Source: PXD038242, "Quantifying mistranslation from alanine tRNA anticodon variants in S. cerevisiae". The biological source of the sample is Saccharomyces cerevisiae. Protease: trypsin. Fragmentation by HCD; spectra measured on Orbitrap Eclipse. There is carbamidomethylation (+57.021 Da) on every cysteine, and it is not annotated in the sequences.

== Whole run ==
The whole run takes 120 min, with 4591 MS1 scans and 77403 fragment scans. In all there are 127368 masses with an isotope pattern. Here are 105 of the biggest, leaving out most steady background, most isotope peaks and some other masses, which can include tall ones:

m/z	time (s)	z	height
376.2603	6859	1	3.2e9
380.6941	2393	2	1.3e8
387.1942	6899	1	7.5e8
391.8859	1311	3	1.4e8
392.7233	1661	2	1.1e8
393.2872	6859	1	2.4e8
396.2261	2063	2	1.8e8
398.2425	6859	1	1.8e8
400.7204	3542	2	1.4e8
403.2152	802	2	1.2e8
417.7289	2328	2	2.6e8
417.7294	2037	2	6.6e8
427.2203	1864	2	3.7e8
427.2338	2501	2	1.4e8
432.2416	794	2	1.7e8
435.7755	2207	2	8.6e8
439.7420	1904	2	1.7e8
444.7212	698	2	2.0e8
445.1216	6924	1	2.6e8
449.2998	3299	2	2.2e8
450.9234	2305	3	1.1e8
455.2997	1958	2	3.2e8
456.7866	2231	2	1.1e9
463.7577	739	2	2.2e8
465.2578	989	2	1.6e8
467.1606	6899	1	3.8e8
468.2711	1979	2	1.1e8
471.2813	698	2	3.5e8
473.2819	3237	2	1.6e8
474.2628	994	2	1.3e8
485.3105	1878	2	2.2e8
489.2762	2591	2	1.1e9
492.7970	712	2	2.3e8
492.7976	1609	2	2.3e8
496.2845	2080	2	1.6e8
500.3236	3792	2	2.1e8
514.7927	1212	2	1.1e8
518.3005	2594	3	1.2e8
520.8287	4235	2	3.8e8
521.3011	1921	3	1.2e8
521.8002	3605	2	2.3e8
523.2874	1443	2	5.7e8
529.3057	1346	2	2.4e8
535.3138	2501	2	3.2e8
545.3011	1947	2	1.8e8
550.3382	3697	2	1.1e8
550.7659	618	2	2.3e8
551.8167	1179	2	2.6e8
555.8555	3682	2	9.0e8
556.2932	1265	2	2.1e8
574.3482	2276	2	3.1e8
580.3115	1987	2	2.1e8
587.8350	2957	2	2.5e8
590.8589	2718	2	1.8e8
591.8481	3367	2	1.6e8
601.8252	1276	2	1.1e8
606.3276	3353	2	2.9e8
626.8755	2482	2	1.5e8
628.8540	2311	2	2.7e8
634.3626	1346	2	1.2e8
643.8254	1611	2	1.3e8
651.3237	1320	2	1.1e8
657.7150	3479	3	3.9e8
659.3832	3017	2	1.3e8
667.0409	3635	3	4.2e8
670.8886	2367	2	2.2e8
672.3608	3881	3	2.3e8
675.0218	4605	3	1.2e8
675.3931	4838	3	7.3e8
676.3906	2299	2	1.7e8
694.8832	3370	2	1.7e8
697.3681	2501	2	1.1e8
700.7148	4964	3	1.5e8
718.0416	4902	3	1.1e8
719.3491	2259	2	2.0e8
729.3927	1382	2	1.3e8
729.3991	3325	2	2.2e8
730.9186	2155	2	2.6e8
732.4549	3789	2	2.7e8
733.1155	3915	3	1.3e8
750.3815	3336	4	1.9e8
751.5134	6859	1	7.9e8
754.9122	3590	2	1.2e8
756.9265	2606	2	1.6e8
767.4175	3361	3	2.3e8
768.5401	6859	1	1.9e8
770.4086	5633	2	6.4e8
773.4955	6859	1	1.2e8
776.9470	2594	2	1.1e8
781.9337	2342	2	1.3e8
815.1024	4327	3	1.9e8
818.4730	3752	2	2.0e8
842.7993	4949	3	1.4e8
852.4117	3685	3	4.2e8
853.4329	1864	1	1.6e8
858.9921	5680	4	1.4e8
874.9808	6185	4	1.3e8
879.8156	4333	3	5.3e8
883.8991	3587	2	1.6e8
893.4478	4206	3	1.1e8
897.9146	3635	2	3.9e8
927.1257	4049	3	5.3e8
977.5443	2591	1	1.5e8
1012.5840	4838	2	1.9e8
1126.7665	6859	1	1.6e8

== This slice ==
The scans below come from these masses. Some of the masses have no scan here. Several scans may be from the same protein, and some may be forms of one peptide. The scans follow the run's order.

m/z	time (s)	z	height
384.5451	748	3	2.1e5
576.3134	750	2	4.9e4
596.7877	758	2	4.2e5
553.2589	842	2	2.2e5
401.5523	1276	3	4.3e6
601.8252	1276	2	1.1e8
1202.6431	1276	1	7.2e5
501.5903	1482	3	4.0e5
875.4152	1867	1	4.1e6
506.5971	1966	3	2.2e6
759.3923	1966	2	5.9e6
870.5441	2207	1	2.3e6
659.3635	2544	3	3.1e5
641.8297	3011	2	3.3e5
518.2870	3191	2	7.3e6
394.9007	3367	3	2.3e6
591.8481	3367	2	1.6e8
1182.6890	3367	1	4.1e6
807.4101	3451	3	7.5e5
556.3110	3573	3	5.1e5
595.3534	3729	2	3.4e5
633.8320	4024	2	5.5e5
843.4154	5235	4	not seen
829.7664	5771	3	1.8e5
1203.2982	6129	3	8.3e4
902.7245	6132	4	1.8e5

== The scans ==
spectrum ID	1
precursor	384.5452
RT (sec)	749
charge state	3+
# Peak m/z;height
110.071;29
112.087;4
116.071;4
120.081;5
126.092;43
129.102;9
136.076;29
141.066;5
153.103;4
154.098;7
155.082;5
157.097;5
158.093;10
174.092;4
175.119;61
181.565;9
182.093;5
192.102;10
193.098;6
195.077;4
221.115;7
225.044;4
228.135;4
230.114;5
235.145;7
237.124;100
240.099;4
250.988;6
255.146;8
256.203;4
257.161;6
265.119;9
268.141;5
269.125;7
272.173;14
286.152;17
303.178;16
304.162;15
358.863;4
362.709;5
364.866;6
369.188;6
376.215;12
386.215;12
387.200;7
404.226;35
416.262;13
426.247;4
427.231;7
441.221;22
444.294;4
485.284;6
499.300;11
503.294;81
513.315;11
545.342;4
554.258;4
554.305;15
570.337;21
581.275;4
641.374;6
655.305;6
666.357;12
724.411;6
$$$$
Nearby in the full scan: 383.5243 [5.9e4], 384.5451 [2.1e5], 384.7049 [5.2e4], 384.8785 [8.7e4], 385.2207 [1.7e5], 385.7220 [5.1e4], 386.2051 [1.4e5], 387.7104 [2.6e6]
Proposed peptides:
- QEK(ac)K(ac)LHER (0.90)
Annotation: 110.071: imm(H) | 112.087: imm(R-NH3) | 126.092: imm(K(ac)-NH3) | 158.093: y1-NH3 | 175.119: y1 | 221.115: y3^2 | 230.114: a2 | 240.099: b2-H2O | 286.152: y2-H2O | 304.162: y2 | 362.709: y5^2 | 441.221: y3 | 554.305: y4 | 724.411: y5

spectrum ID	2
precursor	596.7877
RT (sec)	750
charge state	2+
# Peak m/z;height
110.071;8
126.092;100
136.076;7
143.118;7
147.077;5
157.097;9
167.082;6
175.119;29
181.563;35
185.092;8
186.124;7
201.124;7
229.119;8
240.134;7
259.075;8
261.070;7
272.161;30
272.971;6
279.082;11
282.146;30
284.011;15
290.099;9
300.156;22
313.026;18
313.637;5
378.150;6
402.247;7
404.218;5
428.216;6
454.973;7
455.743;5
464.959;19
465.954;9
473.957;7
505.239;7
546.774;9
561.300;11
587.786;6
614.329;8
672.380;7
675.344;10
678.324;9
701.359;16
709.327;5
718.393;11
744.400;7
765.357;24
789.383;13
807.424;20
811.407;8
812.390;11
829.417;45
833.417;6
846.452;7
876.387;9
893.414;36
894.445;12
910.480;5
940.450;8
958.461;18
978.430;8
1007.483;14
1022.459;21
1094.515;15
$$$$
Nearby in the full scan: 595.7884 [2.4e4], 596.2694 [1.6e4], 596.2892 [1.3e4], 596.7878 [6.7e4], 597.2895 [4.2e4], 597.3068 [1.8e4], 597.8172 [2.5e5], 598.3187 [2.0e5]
Proposed peptides:
- K(ac)EQSEM(ox)NLR (0.98)
Annotation: 126.092: imm(K(ac)-NH3) | 143.118: a1 | 175.119: y1 | 272.161: a2 | 282.146: b2-H2O | 300.156: b2 | 402.247: y3 | 428.216: b3 | 587.786: precursor-H2O^2 | 614.329: y5-CH4SO | 678.324: y5 | 701.359: y6-CH4SO | 765.357: y6 | 829.417: y7-CH4SO | 876.387: y7-NH3 | 893.414: y7 | 958.461: y8-CH4SO | 1022.459: y8

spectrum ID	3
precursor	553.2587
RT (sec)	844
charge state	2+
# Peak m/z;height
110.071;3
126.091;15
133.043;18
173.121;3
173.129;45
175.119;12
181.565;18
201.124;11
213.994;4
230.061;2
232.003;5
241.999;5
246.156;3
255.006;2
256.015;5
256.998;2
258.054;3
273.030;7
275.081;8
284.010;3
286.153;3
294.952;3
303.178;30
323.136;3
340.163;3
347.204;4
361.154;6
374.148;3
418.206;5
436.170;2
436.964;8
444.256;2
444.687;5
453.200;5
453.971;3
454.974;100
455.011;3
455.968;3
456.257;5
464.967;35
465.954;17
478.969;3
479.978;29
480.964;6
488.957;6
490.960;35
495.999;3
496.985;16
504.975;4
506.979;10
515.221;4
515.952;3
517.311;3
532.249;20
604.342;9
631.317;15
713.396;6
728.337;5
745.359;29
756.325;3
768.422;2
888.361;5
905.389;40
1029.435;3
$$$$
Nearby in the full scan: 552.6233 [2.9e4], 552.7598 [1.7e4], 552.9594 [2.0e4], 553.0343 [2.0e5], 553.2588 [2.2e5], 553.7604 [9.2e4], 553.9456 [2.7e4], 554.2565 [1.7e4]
Proposed peptides:
- SLCNVNDQR (0.99)
Annotation: 133.043: imm(C(cam)) | 173.129: a2 | 175.119: y1 | 201.124: b2 | 286.153: y2-NH3 | 303.178: y2 | 361.154: b3 | 374.148: int CNV | 418.206: y3 | 444.687: y7-NH3^2 | 453.200: y7^2 | 515.221: y4-NH3 | 532.249: y4 | 631.317: y5 | 728.337: y6-NH3 | 745.359: y6 | 888.361: y7-NH3 | 905.389: y7

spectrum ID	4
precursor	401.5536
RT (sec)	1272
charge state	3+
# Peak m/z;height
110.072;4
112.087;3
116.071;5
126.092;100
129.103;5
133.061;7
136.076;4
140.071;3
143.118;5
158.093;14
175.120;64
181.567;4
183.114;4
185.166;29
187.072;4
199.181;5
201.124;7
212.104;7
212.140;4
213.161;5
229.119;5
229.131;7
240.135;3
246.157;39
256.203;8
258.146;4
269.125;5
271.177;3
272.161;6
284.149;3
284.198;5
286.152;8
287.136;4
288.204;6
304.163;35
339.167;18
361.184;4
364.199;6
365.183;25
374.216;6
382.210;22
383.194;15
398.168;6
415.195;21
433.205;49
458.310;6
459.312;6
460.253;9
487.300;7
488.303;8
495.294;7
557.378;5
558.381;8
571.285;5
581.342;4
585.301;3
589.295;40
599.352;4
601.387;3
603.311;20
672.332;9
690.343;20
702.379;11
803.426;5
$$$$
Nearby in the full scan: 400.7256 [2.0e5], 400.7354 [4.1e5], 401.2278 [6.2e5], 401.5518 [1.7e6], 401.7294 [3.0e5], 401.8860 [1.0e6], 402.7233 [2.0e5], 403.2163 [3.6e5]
Proposed peptides:
- QTK(ac)LSK(ac)EER (0.90)
Annotation: 112.087: imm(R-NH3) | 126.092: imm(K(ac)-NH3) | 143.118: imm(K(ac)) | 158.093: y1-NH3 | 175.120: y1 | 212.104: b2-H2O | 286.152: y2-H2O | 287.136: y2-NH3 | 304.163: y2 | 382.210: b3-H2O | 383.194: b3-NH3 | 415.195: y3-H2O | 433.205: y3 | 495.294: b4-H2O | 585.301: y4-H2O | 603.311: y4 | 672.332: y5-H2O | 690.343: y5 | 803.426: y6

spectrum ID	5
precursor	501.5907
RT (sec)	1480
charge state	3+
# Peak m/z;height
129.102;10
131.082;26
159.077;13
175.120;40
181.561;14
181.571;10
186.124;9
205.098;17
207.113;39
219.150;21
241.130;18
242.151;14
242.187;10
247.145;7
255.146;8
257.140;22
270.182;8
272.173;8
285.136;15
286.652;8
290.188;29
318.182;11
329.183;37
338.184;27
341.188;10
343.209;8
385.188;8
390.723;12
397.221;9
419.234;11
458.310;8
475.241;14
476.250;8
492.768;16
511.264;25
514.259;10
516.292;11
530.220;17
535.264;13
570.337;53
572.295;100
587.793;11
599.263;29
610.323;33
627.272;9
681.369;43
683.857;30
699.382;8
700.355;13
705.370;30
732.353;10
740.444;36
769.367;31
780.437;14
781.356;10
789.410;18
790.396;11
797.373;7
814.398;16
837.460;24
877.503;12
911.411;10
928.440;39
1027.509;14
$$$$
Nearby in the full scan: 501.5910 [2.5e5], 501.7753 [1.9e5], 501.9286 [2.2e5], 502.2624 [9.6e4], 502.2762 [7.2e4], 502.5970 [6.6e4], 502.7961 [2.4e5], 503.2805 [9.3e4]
Proposed peptides:
- SAK(ac)FVNNQPHYR (0.98)
Annotation: 131.082: a2 | 159.077: b2 | 175.120: y1 | 286.652: y4^2 | 329.183: b3 | 338.184: y2 | 475.241: y3 | 476.250: b4 | 514.259: y8^2 | 572.295: y4 | 587.793: y9^2 | 700.355: y5 | 797.373: y6-NH3 | 814.398: y6 | 911.411: y7-NH3 | 928.440: y7 | 1027.509: y8

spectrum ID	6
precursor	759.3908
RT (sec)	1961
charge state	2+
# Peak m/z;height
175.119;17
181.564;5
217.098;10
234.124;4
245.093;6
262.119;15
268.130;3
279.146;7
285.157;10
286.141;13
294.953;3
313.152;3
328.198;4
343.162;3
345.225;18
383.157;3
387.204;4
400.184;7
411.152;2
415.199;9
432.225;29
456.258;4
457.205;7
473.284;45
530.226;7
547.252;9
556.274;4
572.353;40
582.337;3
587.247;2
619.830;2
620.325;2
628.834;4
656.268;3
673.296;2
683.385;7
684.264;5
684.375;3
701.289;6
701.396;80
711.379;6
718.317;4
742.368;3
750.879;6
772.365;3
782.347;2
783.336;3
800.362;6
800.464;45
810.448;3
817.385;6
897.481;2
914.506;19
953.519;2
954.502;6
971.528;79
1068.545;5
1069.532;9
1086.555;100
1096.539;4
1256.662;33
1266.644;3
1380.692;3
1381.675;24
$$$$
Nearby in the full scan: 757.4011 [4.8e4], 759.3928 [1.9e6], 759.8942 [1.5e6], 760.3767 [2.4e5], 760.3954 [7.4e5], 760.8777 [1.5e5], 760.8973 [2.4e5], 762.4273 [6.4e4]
Proposed peptides:
- FNK(ac)DGNVEVQK(ac)R (0.90)
Annotation: 175.119: y1 | 234.124: a2 | 245.093: b2-NH3 | 262.119: b2 | 285.157: int NK(ac) | 286.141: int K(ac)D | 328.198: y2-NH3 | 343.162: int K(ac)DG | 345.225: y2 | 400.184: int NK(ac)D | 415.199: b3-NH3 | 432.225: b3 | 456.258: y3-NH3 | 457.205: int NK(ac)DG | 473.284: y3 | 530.226: b4-NH3 | 547.252: b4 | 572.353: y4 | 587.247: b5-NH3 | 619.830: y10-H2O^2 | 620.325: y10-NH3^2 | 628.834: y10^2 | 683.385: y5-H2O | 684.375: y5-NH3 | 701.289: b6-NH3 | 701.396: y5 | 718.317: b6 | 750.879: precursor-NH3^2 | 800.362: b7-NH3 | 800.464: y6 | 817.385: b7 | 897.481: y7-NH3 | 914.506: y7 | 953.519: y8-H2O | 954.502: y8-NH3 | 971.528: y8 | 1068.545: y9-H2O | 1069.532: y9-NH3 | 1086.555: y9 | 1256.662: y10

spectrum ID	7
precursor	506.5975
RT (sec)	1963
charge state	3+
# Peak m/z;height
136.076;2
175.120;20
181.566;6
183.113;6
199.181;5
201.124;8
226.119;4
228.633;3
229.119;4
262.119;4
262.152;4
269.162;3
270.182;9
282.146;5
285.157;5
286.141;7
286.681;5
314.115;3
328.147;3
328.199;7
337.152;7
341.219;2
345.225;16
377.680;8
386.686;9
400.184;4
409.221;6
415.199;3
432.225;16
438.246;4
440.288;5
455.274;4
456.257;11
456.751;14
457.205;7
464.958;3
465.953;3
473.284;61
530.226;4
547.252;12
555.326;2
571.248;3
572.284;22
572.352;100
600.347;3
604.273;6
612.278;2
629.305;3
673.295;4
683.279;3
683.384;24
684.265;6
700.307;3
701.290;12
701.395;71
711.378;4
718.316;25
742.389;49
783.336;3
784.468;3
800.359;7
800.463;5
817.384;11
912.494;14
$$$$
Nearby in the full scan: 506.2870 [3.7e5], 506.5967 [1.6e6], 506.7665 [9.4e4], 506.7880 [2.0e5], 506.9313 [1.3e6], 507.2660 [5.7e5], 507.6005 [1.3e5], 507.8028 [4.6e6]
Same neutral mass as scan 6, in a different charge state and at about the same time. The peaks in common include scan 6's b6, b7, y1, y2, y3, y4, y5 and y6.
Proposed peptides:
- FNK(ac)DGNVEVQK(ac)R (0.90)
Annotation: 175.120: y1 | 201.124: int VE-CO | 228.633: y3-NH3^2 | 229.119: int VE | 262.119: b2 | 285.157: int NK(ac) | 286.141: int K(ac)D | 286.681: y4^2 | 328.199: y2-NH3 | 345.225: y2 | 400.184: int NK(ac)D | 415.199: b3-NH3 | 432.225: b3 | 455.274: y3-H2O | 456.257: y3-NH3 | 457.205: int NK(ac)DG | 473.284: y3 | 530.226: b4-NH3 | 547.252: b4 | 555.326: y4-NH3 | 572.352: y4 | 604.273: b5 | 683.384: y5-H2O | 700.307: b6-H2O | 701.290: b6-NH3 | 701.395: y5 | 718.316: b6 | 800.359: b7-NH3 | 800.463: y6 | 817.384: b7

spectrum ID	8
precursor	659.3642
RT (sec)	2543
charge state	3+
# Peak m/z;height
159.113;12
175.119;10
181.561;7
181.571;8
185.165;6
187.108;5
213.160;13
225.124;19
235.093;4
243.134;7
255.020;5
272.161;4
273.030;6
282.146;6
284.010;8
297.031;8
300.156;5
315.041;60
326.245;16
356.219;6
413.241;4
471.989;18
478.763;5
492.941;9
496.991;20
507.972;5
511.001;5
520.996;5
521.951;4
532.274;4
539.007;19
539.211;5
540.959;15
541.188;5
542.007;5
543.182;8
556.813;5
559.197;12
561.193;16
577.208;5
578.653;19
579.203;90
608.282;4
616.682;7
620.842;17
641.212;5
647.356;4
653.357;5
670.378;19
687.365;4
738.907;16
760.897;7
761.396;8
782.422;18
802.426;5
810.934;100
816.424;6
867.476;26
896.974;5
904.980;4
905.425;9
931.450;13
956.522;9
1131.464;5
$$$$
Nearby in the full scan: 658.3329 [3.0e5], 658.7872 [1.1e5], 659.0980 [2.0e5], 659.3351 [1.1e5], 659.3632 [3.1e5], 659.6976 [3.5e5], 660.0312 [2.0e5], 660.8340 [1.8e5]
Proposed peptides:
- (ac)-SIIGSHVQRPPSQTTLGR (0.85)
Annotation: 175.119: y1 | 225.124: b2-H2O | 243.134: b2 | 272.161: int TLG | 282.146: int PPS | 356.219: b3 | 413.241: b4 | 478.763: y9^2 | 540.959: y15^3 | 556.813: y10^2 | 578.653: y16^3 | 620.842: y11^2 | 653.357: precursor-H2O^3 | 670.378: y12^2 | 738.907: y13^2 | 782.422: y14^2 | 802.426: y15-NH3^2 | 810.934: y15^2 | 816.424: b15^2 | 867.476: y16^2 | 956.522: y9

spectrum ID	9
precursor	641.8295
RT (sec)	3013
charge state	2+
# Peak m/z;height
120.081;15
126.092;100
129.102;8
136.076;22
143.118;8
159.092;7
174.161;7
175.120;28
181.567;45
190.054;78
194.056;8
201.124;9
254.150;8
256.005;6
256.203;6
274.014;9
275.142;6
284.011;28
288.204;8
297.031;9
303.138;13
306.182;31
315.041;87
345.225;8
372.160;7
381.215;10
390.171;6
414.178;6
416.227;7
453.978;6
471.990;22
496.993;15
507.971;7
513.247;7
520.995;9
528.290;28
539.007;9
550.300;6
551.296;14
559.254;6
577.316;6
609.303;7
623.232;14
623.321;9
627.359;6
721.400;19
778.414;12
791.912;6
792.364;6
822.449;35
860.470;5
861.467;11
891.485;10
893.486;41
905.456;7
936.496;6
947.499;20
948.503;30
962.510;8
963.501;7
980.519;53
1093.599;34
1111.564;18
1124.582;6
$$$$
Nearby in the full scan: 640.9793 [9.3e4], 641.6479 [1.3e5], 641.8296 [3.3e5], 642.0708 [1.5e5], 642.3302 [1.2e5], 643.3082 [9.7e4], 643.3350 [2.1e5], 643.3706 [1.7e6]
Proposed peptides:
- (ac)-M(ox)LSATK(ac)QTFR (0.99)
Annotation: 120.081: imm(F) | 126.092: imm(K(ac)-NH3) | 143.118: imm(K(ac)) | 175.120: y1 | 190.054: b1 | 275.142: a2 | 303.138: b2 | 372.160: b3-H2O | 390.171: b3 | 551.296: y4 | 721.400: y5 | 822.449: y6 | 893.486: y7 | 962.510: y8-H2O | 963.501: y8-NH3 | 980.519: y8 | 1093.599: y9

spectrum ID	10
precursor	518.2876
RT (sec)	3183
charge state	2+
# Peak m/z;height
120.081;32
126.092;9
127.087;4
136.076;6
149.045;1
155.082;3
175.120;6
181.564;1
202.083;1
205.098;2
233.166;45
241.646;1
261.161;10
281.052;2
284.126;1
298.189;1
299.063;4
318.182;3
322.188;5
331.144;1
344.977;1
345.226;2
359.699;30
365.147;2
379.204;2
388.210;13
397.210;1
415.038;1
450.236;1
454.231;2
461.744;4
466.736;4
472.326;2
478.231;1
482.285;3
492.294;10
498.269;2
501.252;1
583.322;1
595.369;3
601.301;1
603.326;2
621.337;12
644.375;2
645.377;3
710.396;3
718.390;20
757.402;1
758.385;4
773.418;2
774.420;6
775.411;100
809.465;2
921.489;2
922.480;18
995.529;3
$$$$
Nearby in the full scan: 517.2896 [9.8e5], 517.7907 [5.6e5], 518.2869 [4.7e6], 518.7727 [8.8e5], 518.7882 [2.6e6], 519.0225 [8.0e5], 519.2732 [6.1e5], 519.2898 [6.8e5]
Proposed peptides:
- LFGPEK(ac)FR (0.99)
Annotation: 120.081: imm(F) | 126.092: imm(K(ac)-NH3) | 127.087: int GP-CO | 155.082: int GP | 175.120: y1 | 205.098: int FG | 233.166: a2 | 261.161: b2 | 284.126: int GPE | 318.182: b3 | 322.188: y2 | 359.699: y5^2 | 379.204: y6-H2O^2 | 388.210: y6^2 | 397.210: int PEK(ac) | 454.231: int GPEK(ac) | 461.744: y7^2 | 492.294: y3 | 603.326: y4-H2O | 621.337: y4 | 718.390: y5 | 757.402: y6-H2O | 758.385: y6-NH3 | 775.411: y6 | 922.480: y7

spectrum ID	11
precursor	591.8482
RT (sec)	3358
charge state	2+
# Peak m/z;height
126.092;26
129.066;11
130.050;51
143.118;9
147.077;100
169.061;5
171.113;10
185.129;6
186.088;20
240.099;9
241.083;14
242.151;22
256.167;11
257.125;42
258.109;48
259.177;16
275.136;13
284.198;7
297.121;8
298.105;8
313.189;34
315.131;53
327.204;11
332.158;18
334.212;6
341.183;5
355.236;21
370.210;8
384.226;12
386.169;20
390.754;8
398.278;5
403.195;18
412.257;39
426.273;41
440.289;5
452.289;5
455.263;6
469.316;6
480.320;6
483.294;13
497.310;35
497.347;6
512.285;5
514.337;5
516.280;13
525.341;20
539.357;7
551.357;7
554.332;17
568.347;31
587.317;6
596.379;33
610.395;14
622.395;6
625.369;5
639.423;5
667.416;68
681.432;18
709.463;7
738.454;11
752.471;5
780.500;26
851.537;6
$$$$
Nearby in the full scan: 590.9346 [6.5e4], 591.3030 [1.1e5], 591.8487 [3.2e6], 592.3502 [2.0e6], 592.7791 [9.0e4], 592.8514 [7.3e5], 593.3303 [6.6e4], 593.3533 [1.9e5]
Proposed peptides:
- VAAK(ac)IAALAGQQ (0.99)
Annotation: 126.092: imm(K(ac)-NH3) | 129.066: y1-H2O | 130.050: y1-NH3 | 143.118: a2 | 147.077: y1 | 171.113: b2 | 185.129: int IA | 186.088: int GQ | 242.151: b3 | 256.167: int IAA | 257.125: y2-H2O | 258.109: y2-NH3 | 275.136: y2 | 284.198: int K(ac)I | 313.189: int AAK(ac) | 315.131: y3-NH3 | 327.204: int AALA | 332.158: y3 | 334.212: b7^2 | 355.236: int AK(ac)I | 370.210: int LAGQ | 386.169: y4-NH3 | 390.754: b8^2 | 403.195: y4 | 412.257: b4 | 426.273: b9^2 | 497.347: a5 | 516.280: y5 | 525.341: b5 | 587.317: y6 | 596.379: b6 | 639.423: a7 | 667.416: b7 | 780.500: b8 | 851.537: b9

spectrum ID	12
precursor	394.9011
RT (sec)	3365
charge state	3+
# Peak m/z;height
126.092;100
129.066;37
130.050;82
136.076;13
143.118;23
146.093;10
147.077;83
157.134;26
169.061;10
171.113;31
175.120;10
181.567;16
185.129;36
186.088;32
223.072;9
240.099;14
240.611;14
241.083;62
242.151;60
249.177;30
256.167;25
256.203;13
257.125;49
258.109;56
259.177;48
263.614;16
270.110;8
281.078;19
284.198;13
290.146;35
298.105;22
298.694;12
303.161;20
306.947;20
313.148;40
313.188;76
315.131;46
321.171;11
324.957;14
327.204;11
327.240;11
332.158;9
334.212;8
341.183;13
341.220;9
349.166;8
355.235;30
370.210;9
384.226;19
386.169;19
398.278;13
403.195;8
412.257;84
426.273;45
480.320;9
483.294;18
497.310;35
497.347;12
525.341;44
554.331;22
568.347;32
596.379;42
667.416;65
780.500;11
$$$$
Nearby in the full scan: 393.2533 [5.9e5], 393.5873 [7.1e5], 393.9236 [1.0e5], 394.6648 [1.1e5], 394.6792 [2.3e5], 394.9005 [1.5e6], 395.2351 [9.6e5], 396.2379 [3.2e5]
The same neutral mass as scan 11, at another charge and at about the same time. The peaks in common include that scan's b6, b7, b7^2, b8, b9^2, y1, y3 and y4.
Proposed peptides:
- VAAK(ac)IAALAGQQ (0.95)
Annotation: 126.092: imm(K(ac)-NH3) | 129.066: y1-H2O | 130.050: y1-NH3 | 143.118: a2 | 147.077: y1 | 171.113: b2 | 242.151: b3 | 256.167: int IAA | 257.125: y2-H2O | 258.109: y2-NH3 | 298.694: b6^2 | 313.188: int AAK(ac) | 315.131: y3-NH3 | 327.204: int AALA | 332.158: y3 | 334.212: b7^2 | 355.235: int AK(ac)I | 370.210: int LAGQ | 386.169: y4-NH3 | 403.195: y4 | 412.257: b4 | 426.273: b9^2 | 497.347: a5 | 525.341: b5 | 596.379: b6 | 667.416: b7 | 780.500: b8

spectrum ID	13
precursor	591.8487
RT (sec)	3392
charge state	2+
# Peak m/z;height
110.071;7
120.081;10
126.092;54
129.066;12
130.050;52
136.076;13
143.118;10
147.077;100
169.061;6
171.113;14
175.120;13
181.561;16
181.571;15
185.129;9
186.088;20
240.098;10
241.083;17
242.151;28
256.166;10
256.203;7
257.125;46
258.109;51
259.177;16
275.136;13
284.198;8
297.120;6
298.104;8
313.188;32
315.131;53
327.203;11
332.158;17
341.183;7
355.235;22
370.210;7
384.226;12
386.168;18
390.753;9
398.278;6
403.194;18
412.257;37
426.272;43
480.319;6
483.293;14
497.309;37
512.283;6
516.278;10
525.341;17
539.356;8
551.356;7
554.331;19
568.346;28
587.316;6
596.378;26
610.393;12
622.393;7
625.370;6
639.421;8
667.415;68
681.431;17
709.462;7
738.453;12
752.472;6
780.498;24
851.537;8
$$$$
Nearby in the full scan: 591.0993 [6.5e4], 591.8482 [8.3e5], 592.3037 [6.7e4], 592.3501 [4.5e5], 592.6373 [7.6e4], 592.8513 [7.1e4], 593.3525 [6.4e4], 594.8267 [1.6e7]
Same precursor as scan 11. Recurring here: scan 11's b9, b9^2, y1, y2, y3, y4, y5 and y6.
Proposed peptides:
- VAAK(ac)IAALAGQQ (0.99)
Annotation: 126.092: imm(K(ac)-NH3) | 129.066: y1-H2O | 130.050: y1-NH3 | 143.118: a2 | 147.077: y1 | 171.113: b2 | 185.129: int IA | 186.088: int GQ | 242.151: b3 | 256.166: int IAA | 256.203: int K(ac)I-CO | 257.125: y2-H2O | 258.109: y2-NH3 | 275.136: y2 | 284.198: int K(ac)I | 313.188: int AAK(ac) | 315.131: y3-NH3 | 327.203: int AALA | 332.158: y3 | 355.235: int AK(ac)I | 370.210: int LAGQ | 386.168: y4-NH3 | 390.753: b8^2 | 403.194: y4 | 412.257: b4 | 426.272: b9^2 | 516.278: y5 | 525.341: b5 | 587.316: y6 | 596.378: b6 | 639.421: a7 | 667.415: b7 | 780.498: b8 | 851.537: b9

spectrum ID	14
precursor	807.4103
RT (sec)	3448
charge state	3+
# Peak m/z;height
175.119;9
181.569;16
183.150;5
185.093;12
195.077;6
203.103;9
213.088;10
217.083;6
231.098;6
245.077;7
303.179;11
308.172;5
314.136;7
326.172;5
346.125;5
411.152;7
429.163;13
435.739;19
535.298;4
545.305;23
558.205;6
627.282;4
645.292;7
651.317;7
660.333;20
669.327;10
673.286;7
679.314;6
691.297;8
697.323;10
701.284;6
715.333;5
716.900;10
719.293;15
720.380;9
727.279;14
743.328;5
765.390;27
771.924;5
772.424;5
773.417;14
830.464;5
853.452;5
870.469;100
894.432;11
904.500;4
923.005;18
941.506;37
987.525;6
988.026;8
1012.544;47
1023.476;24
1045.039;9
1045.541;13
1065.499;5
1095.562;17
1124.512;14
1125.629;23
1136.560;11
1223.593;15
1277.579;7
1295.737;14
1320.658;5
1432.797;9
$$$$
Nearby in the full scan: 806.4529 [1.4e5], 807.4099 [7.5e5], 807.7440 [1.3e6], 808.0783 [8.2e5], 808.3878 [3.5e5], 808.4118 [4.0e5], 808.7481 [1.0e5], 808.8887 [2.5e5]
Proposed peptides:
- ETTDEGQVQHK(ac)LAAPLDLEQR (0.99)
Annotation: 175.119: y1 | 203.103: a2 | 213.088: b2-H2O | 217.083: int TD | 231.098: b2 | 245.077: int DE | 303.179: y2 | 308.172: int HK(ac) | 314.136: b3-H2O | 326.172: int PLD | 346.125: int TDE | 429.163: b4-H2O | 435.739: y7^2 | 535.298: int VQHK(ac) | 545.305: y4 | 558.205: b5-H2O | 660.333: y5 | 716.900: y12^2 | 771.924: y13-H2O^2 | 772.424: y13-NH3^2 | 773.417: y6 | 830.464: y14^2 | 853.452: y7-NH3 | 870.469: y7 | 923.005: y16^2 | 941.506: y8 | 987.525: y17^2 | 988.026: y17^2 iso1 | 1012.544: y9 | 1045.039: y18^2 | 1045.541: y18^2 iso1 | 1095.562: y19^2 | 1125.629: y10 | 1277.579: b11-H2O | 1295.737: y11 | 1432.797: y12

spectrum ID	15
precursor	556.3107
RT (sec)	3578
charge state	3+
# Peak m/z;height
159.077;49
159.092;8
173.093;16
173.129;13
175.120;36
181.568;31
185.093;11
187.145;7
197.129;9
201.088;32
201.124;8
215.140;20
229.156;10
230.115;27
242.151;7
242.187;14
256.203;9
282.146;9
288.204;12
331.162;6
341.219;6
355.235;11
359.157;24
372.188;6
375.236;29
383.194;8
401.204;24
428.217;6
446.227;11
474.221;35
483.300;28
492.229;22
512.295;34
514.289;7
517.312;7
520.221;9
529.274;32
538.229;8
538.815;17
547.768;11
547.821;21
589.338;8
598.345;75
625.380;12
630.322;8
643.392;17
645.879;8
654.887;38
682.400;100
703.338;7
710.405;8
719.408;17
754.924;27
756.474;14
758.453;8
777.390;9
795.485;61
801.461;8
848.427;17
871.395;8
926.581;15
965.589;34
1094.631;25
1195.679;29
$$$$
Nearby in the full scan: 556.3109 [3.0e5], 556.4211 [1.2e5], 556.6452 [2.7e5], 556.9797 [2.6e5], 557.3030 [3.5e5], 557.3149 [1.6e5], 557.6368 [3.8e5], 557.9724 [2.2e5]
Proposed peptides:
- SAAEITEK(ac)LGLHSIR (0.99)
Annotation: 159.077: b2 | 173.093: int AE-CO | 173.129: int SI-CO | 175.120: y1 | 187.145: int IT-CO | 197.129: int IT-H2O | 201.088: int AE | 201.124: int SI | 215.140: int IT | 230.115: b3 | 288.204: y2 | 331.162: a4 | 341.219: int K(ac)LG | 359.157: b4 | 375.236: y3 | 383.194: int TEK(ac)-H2O | 401.204: int TEK(ac) | 483.300: y8^2 | 512.295: y4 | 514.289: int ITEK(ac) | 538.815: y9-H2O^2 | 547.821: y9^2 | 589.338: y10-H2O^2 | 598.345: y10^2 | 625.380: y5 | 645.879: y11-H2O^2 | 654.887: y11^2 | 682.400: y6 | 710.405: y12-H2O^2 | 719.408: y12^2 | 754.924: y13^2 | 795.485: y7 | 965.589: y8 | 1094.631: y9 | 1195.679: y10

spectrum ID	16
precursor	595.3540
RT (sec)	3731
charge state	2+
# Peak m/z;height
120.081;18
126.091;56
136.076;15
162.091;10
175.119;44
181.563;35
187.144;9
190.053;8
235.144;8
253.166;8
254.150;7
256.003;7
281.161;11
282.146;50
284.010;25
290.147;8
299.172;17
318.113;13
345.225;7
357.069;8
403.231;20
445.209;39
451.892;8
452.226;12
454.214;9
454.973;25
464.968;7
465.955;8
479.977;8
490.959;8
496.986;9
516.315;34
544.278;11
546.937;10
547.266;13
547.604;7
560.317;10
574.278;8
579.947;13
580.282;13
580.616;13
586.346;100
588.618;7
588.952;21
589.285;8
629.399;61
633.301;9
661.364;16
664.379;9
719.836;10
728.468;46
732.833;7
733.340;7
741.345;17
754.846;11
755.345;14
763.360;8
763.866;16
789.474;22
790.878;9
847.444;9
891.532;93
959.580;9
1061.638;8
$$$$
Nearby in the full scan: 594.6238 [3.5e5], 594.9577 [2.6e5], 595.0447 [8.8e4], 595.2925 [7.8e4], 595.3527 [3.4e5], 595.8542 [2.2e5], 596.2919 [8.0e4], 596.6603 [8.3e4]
Proposed peptides:
- QK(ac)YVLLLDR (0.99)
Annotation: 126.091: imm(K(ac)-NH3) | 136.076: imm(Y) | 175.119: y1 | 281.161: b2-H2O | 282.146: b2-NH3 | 290.147: y2 | 299.172: b2 | 403.231: y3 | 445.209: b3-NH3 | 516.315: y4 | 544.278: b4-NH3 | 586.346: precursor-H2O^2 | 629.399: y5 | 728.468: y6 | 891.532: y7 | 1061.638: y8

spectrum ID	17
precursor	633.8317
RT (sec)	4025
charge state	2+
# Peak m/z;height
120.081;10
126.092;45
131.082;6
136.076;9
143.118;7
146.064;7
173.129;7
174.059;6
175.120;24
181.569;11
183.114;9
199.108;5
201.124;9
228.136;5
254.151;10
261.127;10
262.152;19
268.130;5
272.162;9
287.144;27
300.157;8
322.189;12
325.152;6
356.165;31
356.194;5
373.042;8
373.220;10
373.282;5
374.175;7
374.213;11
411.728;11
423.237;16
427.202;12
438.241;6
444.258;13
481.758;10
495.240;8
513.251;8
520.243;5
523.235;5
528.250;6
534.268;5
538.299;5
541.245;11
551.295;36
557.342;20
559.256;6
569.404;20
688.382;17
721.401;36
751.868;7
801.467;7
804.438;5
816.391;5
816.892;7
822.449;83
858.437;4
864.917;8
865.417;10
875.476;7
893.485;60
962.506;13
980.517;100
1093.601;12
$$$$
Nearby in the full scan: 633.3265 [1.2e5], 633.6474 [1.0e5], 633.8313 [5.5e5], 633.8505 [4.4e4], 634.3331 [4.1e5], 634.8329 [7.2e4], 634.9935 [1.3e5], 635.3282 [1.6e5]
Relative to scan 9, the neutral mass is about 16.00 Da lighter. Recurring here: that scan's y1, y4, y5, y6, y7, y8 and y9. Shifted by that mass: that scan's b1 to 174.059, b2 to 287.144, b3 to 374.175.
Proposed peptides:
- (ac)-MLSATK(ac)QTFR (0.99)
Annotation: 120.081: imm(F) | 126.092: imm(K(ac)-NH3) | 143.118: imm(K(ac)) | 146.064: a1 | 173.129: int LS-CO | 174.059: b1 | 175.120: y1 | 183.114: int LS-H2O | 201.124: int LS | 254.151: int TK(ac)-H2O | 272.162: int TK(ac) | 287.144: b2 | 322.189: y2 | 356.165: b3-H2O | 374.175: b3 | 411.728: y6^2 | 423.237: y3 | 427.202: b4-H2O | 438.241: y7-H2O^2 | 481.758: y8-H2O^2 | 528.250: b5-H2O | 534.268: y4-NH3 | 538.299: y9-H2O^2 | 551.295: y4 | 721.401: y5 | 804.438: y6-H2O | 822.449: y6 | 875.476: y7-H2O | 893.485: y7 | 962.506: y8-H2O | 980.517: y8 | 1093.601: y9

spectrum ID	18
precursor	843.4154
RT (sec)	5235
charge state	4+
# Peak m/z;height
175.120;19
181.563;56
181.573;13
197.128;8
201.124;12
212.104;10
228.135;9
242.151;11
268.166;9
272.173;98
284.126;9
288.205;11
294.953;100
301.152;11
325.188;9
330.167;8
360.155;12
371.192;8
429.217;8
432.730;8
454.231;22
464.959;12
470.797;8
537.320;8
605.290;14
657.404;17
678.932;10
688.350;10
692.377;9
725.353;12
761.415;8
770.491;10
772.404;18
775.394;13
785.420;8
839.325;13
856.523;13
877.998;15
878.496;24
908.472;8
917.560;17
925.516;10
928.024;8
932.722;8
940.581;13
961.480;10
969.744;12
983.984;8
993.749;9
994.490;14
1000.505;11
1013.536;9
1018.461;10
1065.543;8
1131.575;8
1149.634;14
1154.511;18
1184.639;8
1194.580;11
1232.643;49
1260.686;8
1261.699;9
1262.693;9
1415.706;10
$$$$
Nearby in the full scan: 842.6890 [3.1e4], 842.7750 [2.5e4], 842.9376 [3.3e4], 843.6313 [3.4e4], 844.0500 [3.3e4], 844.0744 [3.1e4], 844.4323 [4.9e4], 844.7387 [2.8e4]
Proposed peptides: no peptide assigned

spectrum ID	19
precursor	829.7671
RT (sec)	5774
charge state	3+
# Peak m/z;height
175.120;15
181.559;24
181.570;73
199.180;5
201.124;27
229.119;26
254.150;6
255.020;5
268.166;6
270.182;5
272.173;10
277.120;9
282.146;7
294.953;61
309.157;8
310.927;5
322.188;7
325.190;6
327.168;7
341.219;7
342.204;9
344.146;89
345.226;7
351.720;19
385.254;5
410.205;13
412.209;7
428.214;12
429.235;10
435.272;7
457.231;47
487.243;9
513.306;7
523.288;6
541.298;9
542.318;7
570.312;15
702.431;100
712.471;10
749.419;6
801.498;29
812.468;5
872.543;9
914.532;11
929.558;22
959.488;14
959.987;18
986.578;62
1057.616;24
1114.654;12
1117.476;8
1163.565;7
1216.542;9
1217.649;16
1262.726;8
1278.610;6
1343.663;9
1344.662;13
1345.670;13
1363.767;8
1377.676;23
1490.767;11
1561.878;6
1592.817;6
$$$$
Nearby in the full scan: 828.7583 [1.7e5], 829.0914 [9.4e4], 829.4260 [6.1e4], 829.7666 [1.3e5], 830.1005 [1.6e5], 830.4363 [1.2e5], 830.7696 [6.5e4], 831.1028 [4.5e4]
Proposed peptides:
- DLDLLPTQTLCCAGGAVPK(ac)LFR (0.99)
Annotation: 175.120: y1 | 201.124: a2 | 229.119: b2 | 268.166: int PK(ac) | 309.157: int PTQ-H2O | 322.188: y2 | 325.190: int GAVP | 327.168: int PTQ | 342.204: int LDL | 344.146: b3 | 351.720: y5^2 | 428.214: int PTQT | 429.235: a4 | 435.272: y3 | 457.231: b4 | 541.298: int PTQTL | 542.318: a5 | 570.312: b5 | 702.431: y5 | 801.498: y6 | 872.543: y7 | 929.558: y8 | 959.488: y17^2 | 959.987: y17^2 iso1 | 986.578: y9 | 1057.616: y10 | 1217.649: y11 | 1377.676: y12 | 1490.767: y13

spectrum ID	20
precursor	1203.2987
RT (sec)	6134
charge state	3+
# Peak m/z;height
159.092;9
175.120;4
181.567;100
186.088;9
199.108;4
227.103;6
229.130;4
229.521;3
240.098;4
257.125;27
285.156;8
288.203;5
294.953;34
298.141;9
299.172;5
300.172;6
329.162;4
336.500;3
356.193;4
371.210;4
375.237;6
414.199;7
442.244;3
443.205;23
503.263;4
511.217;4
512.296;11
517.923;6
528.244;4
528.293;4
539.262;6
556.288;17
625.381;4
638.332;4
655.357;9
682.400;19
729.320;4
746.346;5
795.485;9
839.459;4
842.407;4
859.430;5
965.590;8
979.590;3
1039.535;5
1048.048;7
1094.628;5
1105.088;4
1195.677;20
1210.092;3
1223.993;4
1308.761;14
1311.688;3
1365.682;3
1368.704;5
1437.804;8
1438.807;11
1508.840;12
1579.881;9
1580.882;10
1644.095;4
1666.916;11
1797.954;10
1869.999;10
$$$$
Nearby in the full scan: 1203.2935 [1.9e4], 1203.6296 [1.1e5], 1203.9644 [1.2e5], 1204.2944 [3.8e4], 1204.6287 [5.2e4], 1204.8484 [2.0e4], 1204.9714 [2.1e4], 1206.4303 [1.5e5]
Against scan 15, the neutral mass is about 1940.96 Da heavier. The peaks in common include scan 15's y3, y4, y5, y6, y7, y8, y9 and y10.
Proposed peptides:
- NAAWLVFANK(ac)QDLPEAMSAAEITEK(ac)LGLHSIR (0.90)
Annotation: 159.092: imm(W) | 175.120: y1 | 186.088: b2 | 199.108: int PE-CO | 227.103: int PE | 229.130: a3 | 240.098: b3-NH3 | 257.125: b3 | 285.156: int NK(ac) | 288.203: y2 | 298.141: int PEA | 299.172: int K(ac)Q | 300.172: int WL | 329.162: int AAW | 356.193: int ANK(ac) | 371.210: int AWL | 375.237: y3 | 414.199: int K(ac)QD | 442.244: int AAWL | 443.205: b4 | 503.263: int FANK(ac) | 512.296: y4 | 528.244: int NK(ac)QD | 528.293: a5 | 539.262: b5-NH3 | 556.288: b5 | 625.381: y5 | 638.332: b6-NH3 | 655.357: b6 | 682.400: y6 | 795.485: y7 | 965.590: y8 | 1039.535: y19-NH3^2 | 1048.048: y19^2 | 1094.628: y9 | 1195.677: y10 | 1308.761: y11 | 1437.804: y12 | 1438.807: y12 iso1 | 1508.840: y13 | 1579.881: y14 | 1580.882: y14 iso1 | 1666.916: y15 | 1797.954: y16

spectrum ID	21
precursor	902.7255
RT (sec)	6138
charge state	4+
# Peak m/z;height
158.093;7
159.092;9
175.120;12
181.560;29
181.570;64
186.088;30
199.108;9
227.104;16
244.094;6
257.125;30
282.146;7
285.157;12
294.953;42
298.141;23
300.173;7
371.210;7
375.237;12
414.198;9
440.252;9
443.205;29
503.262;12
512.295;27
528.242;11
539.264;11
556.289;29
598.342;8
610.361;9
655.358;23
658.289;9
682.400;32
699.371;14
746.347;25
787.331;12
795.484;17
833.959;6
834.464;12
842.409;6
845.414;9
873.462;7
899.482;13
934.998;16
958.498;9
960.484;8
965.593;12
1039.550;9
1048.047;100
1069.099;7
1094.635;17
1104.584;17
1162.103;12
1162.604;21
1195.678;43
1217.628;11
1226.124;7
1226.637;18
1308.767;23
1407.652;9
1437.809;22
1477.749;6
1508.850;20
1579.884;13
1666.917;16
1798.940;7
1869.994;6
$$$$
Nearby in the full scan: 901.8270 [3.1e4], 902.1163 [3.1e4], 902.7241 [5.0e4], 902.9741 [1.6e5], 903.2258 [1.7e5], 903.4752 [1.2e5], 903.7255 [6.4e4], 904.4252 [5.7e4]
The same neutral mass as scan 20, at another charge and at about the same time. The peaks in common include that scan's y9, y10, y11, y12, y13, y14, y15 and y19^2.
Proposed peptides:
- NAAWLVFANK(ac)QDLPEAMSAAEITEK(ac)LGLHSIR (0.90)
Annotation: 158.093: a2 | 159.092: imm(W) | 175.120: y1 | 186.088: b2 | 199.108: int PE-CO | 227.104: int PE | 244.094: int QD | 257.125: b3 | 285.157: int NK(ac) | 298.141: int PEA | 300.173: int WL | 371.210: int AWL | 375.237: y3 | 414.198: int K(ac)QD | 443.205: b4 | 503.262: int FANK(ac) | 512.295: y4 | 528.242: int NK(ac)QD | 539.264: b5-NH3 | 556.289: b5 | 598.342: y10^2 | 655.358: b6 | 682.400: y6 | 795.484: y7 | 833.959: y15^2 | 834.464: y15^2 iso1 | 873.462: b8 | 899.482: y16^2 | 934.998: y17^2 | 965.593: y8 | 1048.047: y19^2 | 1094.635: y9 | 1104.584: y20^2 | 1162.103: y21^2 | 1162.604: y21^2 iso1 | 1195.678: y10 | 1217.628: y22-NH3^2 | 1226.124: y22^2 | 1308.767: y11 | 1437.809: y12 | 1508.850: y13 | 1579.884: y14 | 1666.917: y15

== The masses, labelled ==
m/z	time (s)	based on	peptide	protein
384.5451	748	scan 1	QEK(ac)K(ac)LHER	SBE22
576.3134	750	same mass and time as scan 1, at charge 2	QEK(ac)K(ac)LHER	SBE22
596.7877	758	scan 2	K(ac)EQSEM(ox)NLR	SBE22
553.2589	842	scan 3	SLCNVNDQR	SBE22
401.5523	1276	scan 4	QTK(ac)LSK(ac)EER	RPL5
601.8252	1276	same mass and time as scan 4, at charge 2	QTK(ac)LSK(ac)EER	RPL5
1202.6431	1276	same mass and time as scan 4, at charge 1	QTK(ac)LSK(ac)EER	RPL5
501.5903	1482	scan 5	SAK(ac)FVNNQPHYR	REI1
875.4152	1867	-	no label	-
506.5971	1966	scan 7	FNK(ac)DGNVEVQK(ac)R	GLR1
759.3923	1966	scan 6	FNK(ac)DGNVEVQK(ac)R	GLR1
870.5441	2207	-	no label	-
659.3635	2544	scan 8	(ac)-SIIGSHVQRPPSQTTLGR	SBE22
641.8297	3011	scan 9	(ac)-M(ox)LSATK(ac)QTFR	GLR1
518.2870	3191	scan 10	LFGPEK(ac)FR	GLR1
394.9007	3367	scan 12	VAAK(ac)IAALAGQQ	RPL5
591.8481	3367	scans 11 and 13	VAAK(ac)IAALAGQQ	RPL5
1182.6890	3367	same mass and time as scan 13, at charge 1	VAAK(ac)IAALAGQQ	RPL5
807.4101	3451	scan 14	ETTDEGQVQHK(ac)LAAPLDLEQR	TSC10
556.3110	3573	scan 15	SAAEITEK(ac)LGLHSIR	ARF1 (or a close relative)
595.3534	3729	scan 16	QK(ac)YVLLLDR	SBE22
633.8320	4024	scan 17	(ac)-MLSATK(ac)QTFR	GLR1
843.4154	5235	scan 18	no label	-
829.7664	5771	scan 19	DLDLLPTQTLCCAGGAVPK(ac)LFR	TSC10
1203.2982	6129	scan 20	NAAWLVFANK(ac)QDLPEAMSAAEITEK(ac)LGLHSIR	ARF1
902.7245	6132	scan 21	NAAWLVFANK(ac)QDLPEAMSAAEITEK(ac)LGLHSIR	ARF1

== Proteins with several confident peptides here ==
- Scans 1, 2, 3, 8 and 16: 5 peptides of Protein SBE22 (SBE22, P38814). These scans cover residues 34-51, 302-310, 503-510, 542-550 and 812-820 of its 852 residues.
- Scans 4, 11, 12 and 13: 2 peptides of Large ribosomal subunit protein uL18 (RPL5, P26321). These scans cover residues 274-282 and 286-297 of its 297 residues.
- Scans 6, 7, 9, 10 and 17: 3 peptides of Glutathione reductase (GLR1, P41921). These scans cover residues 1-10, 141-152 and 356-363 of its 483 residues.
- Scans 14 and 19: 2 peptides of 3-ketodihydrosphingosine reductase TSC10 (TSC10, P38342). These scans cover residues 62-82 and 105-126 of its 320 residues.
- Scans 15, 20 and 21: 2 peptides of ADP-ribosylation factor 1 (ARF1, P11076). These scans cover residues 118-149 of its 181 residues. 1 of the peptides could also come from a close relative.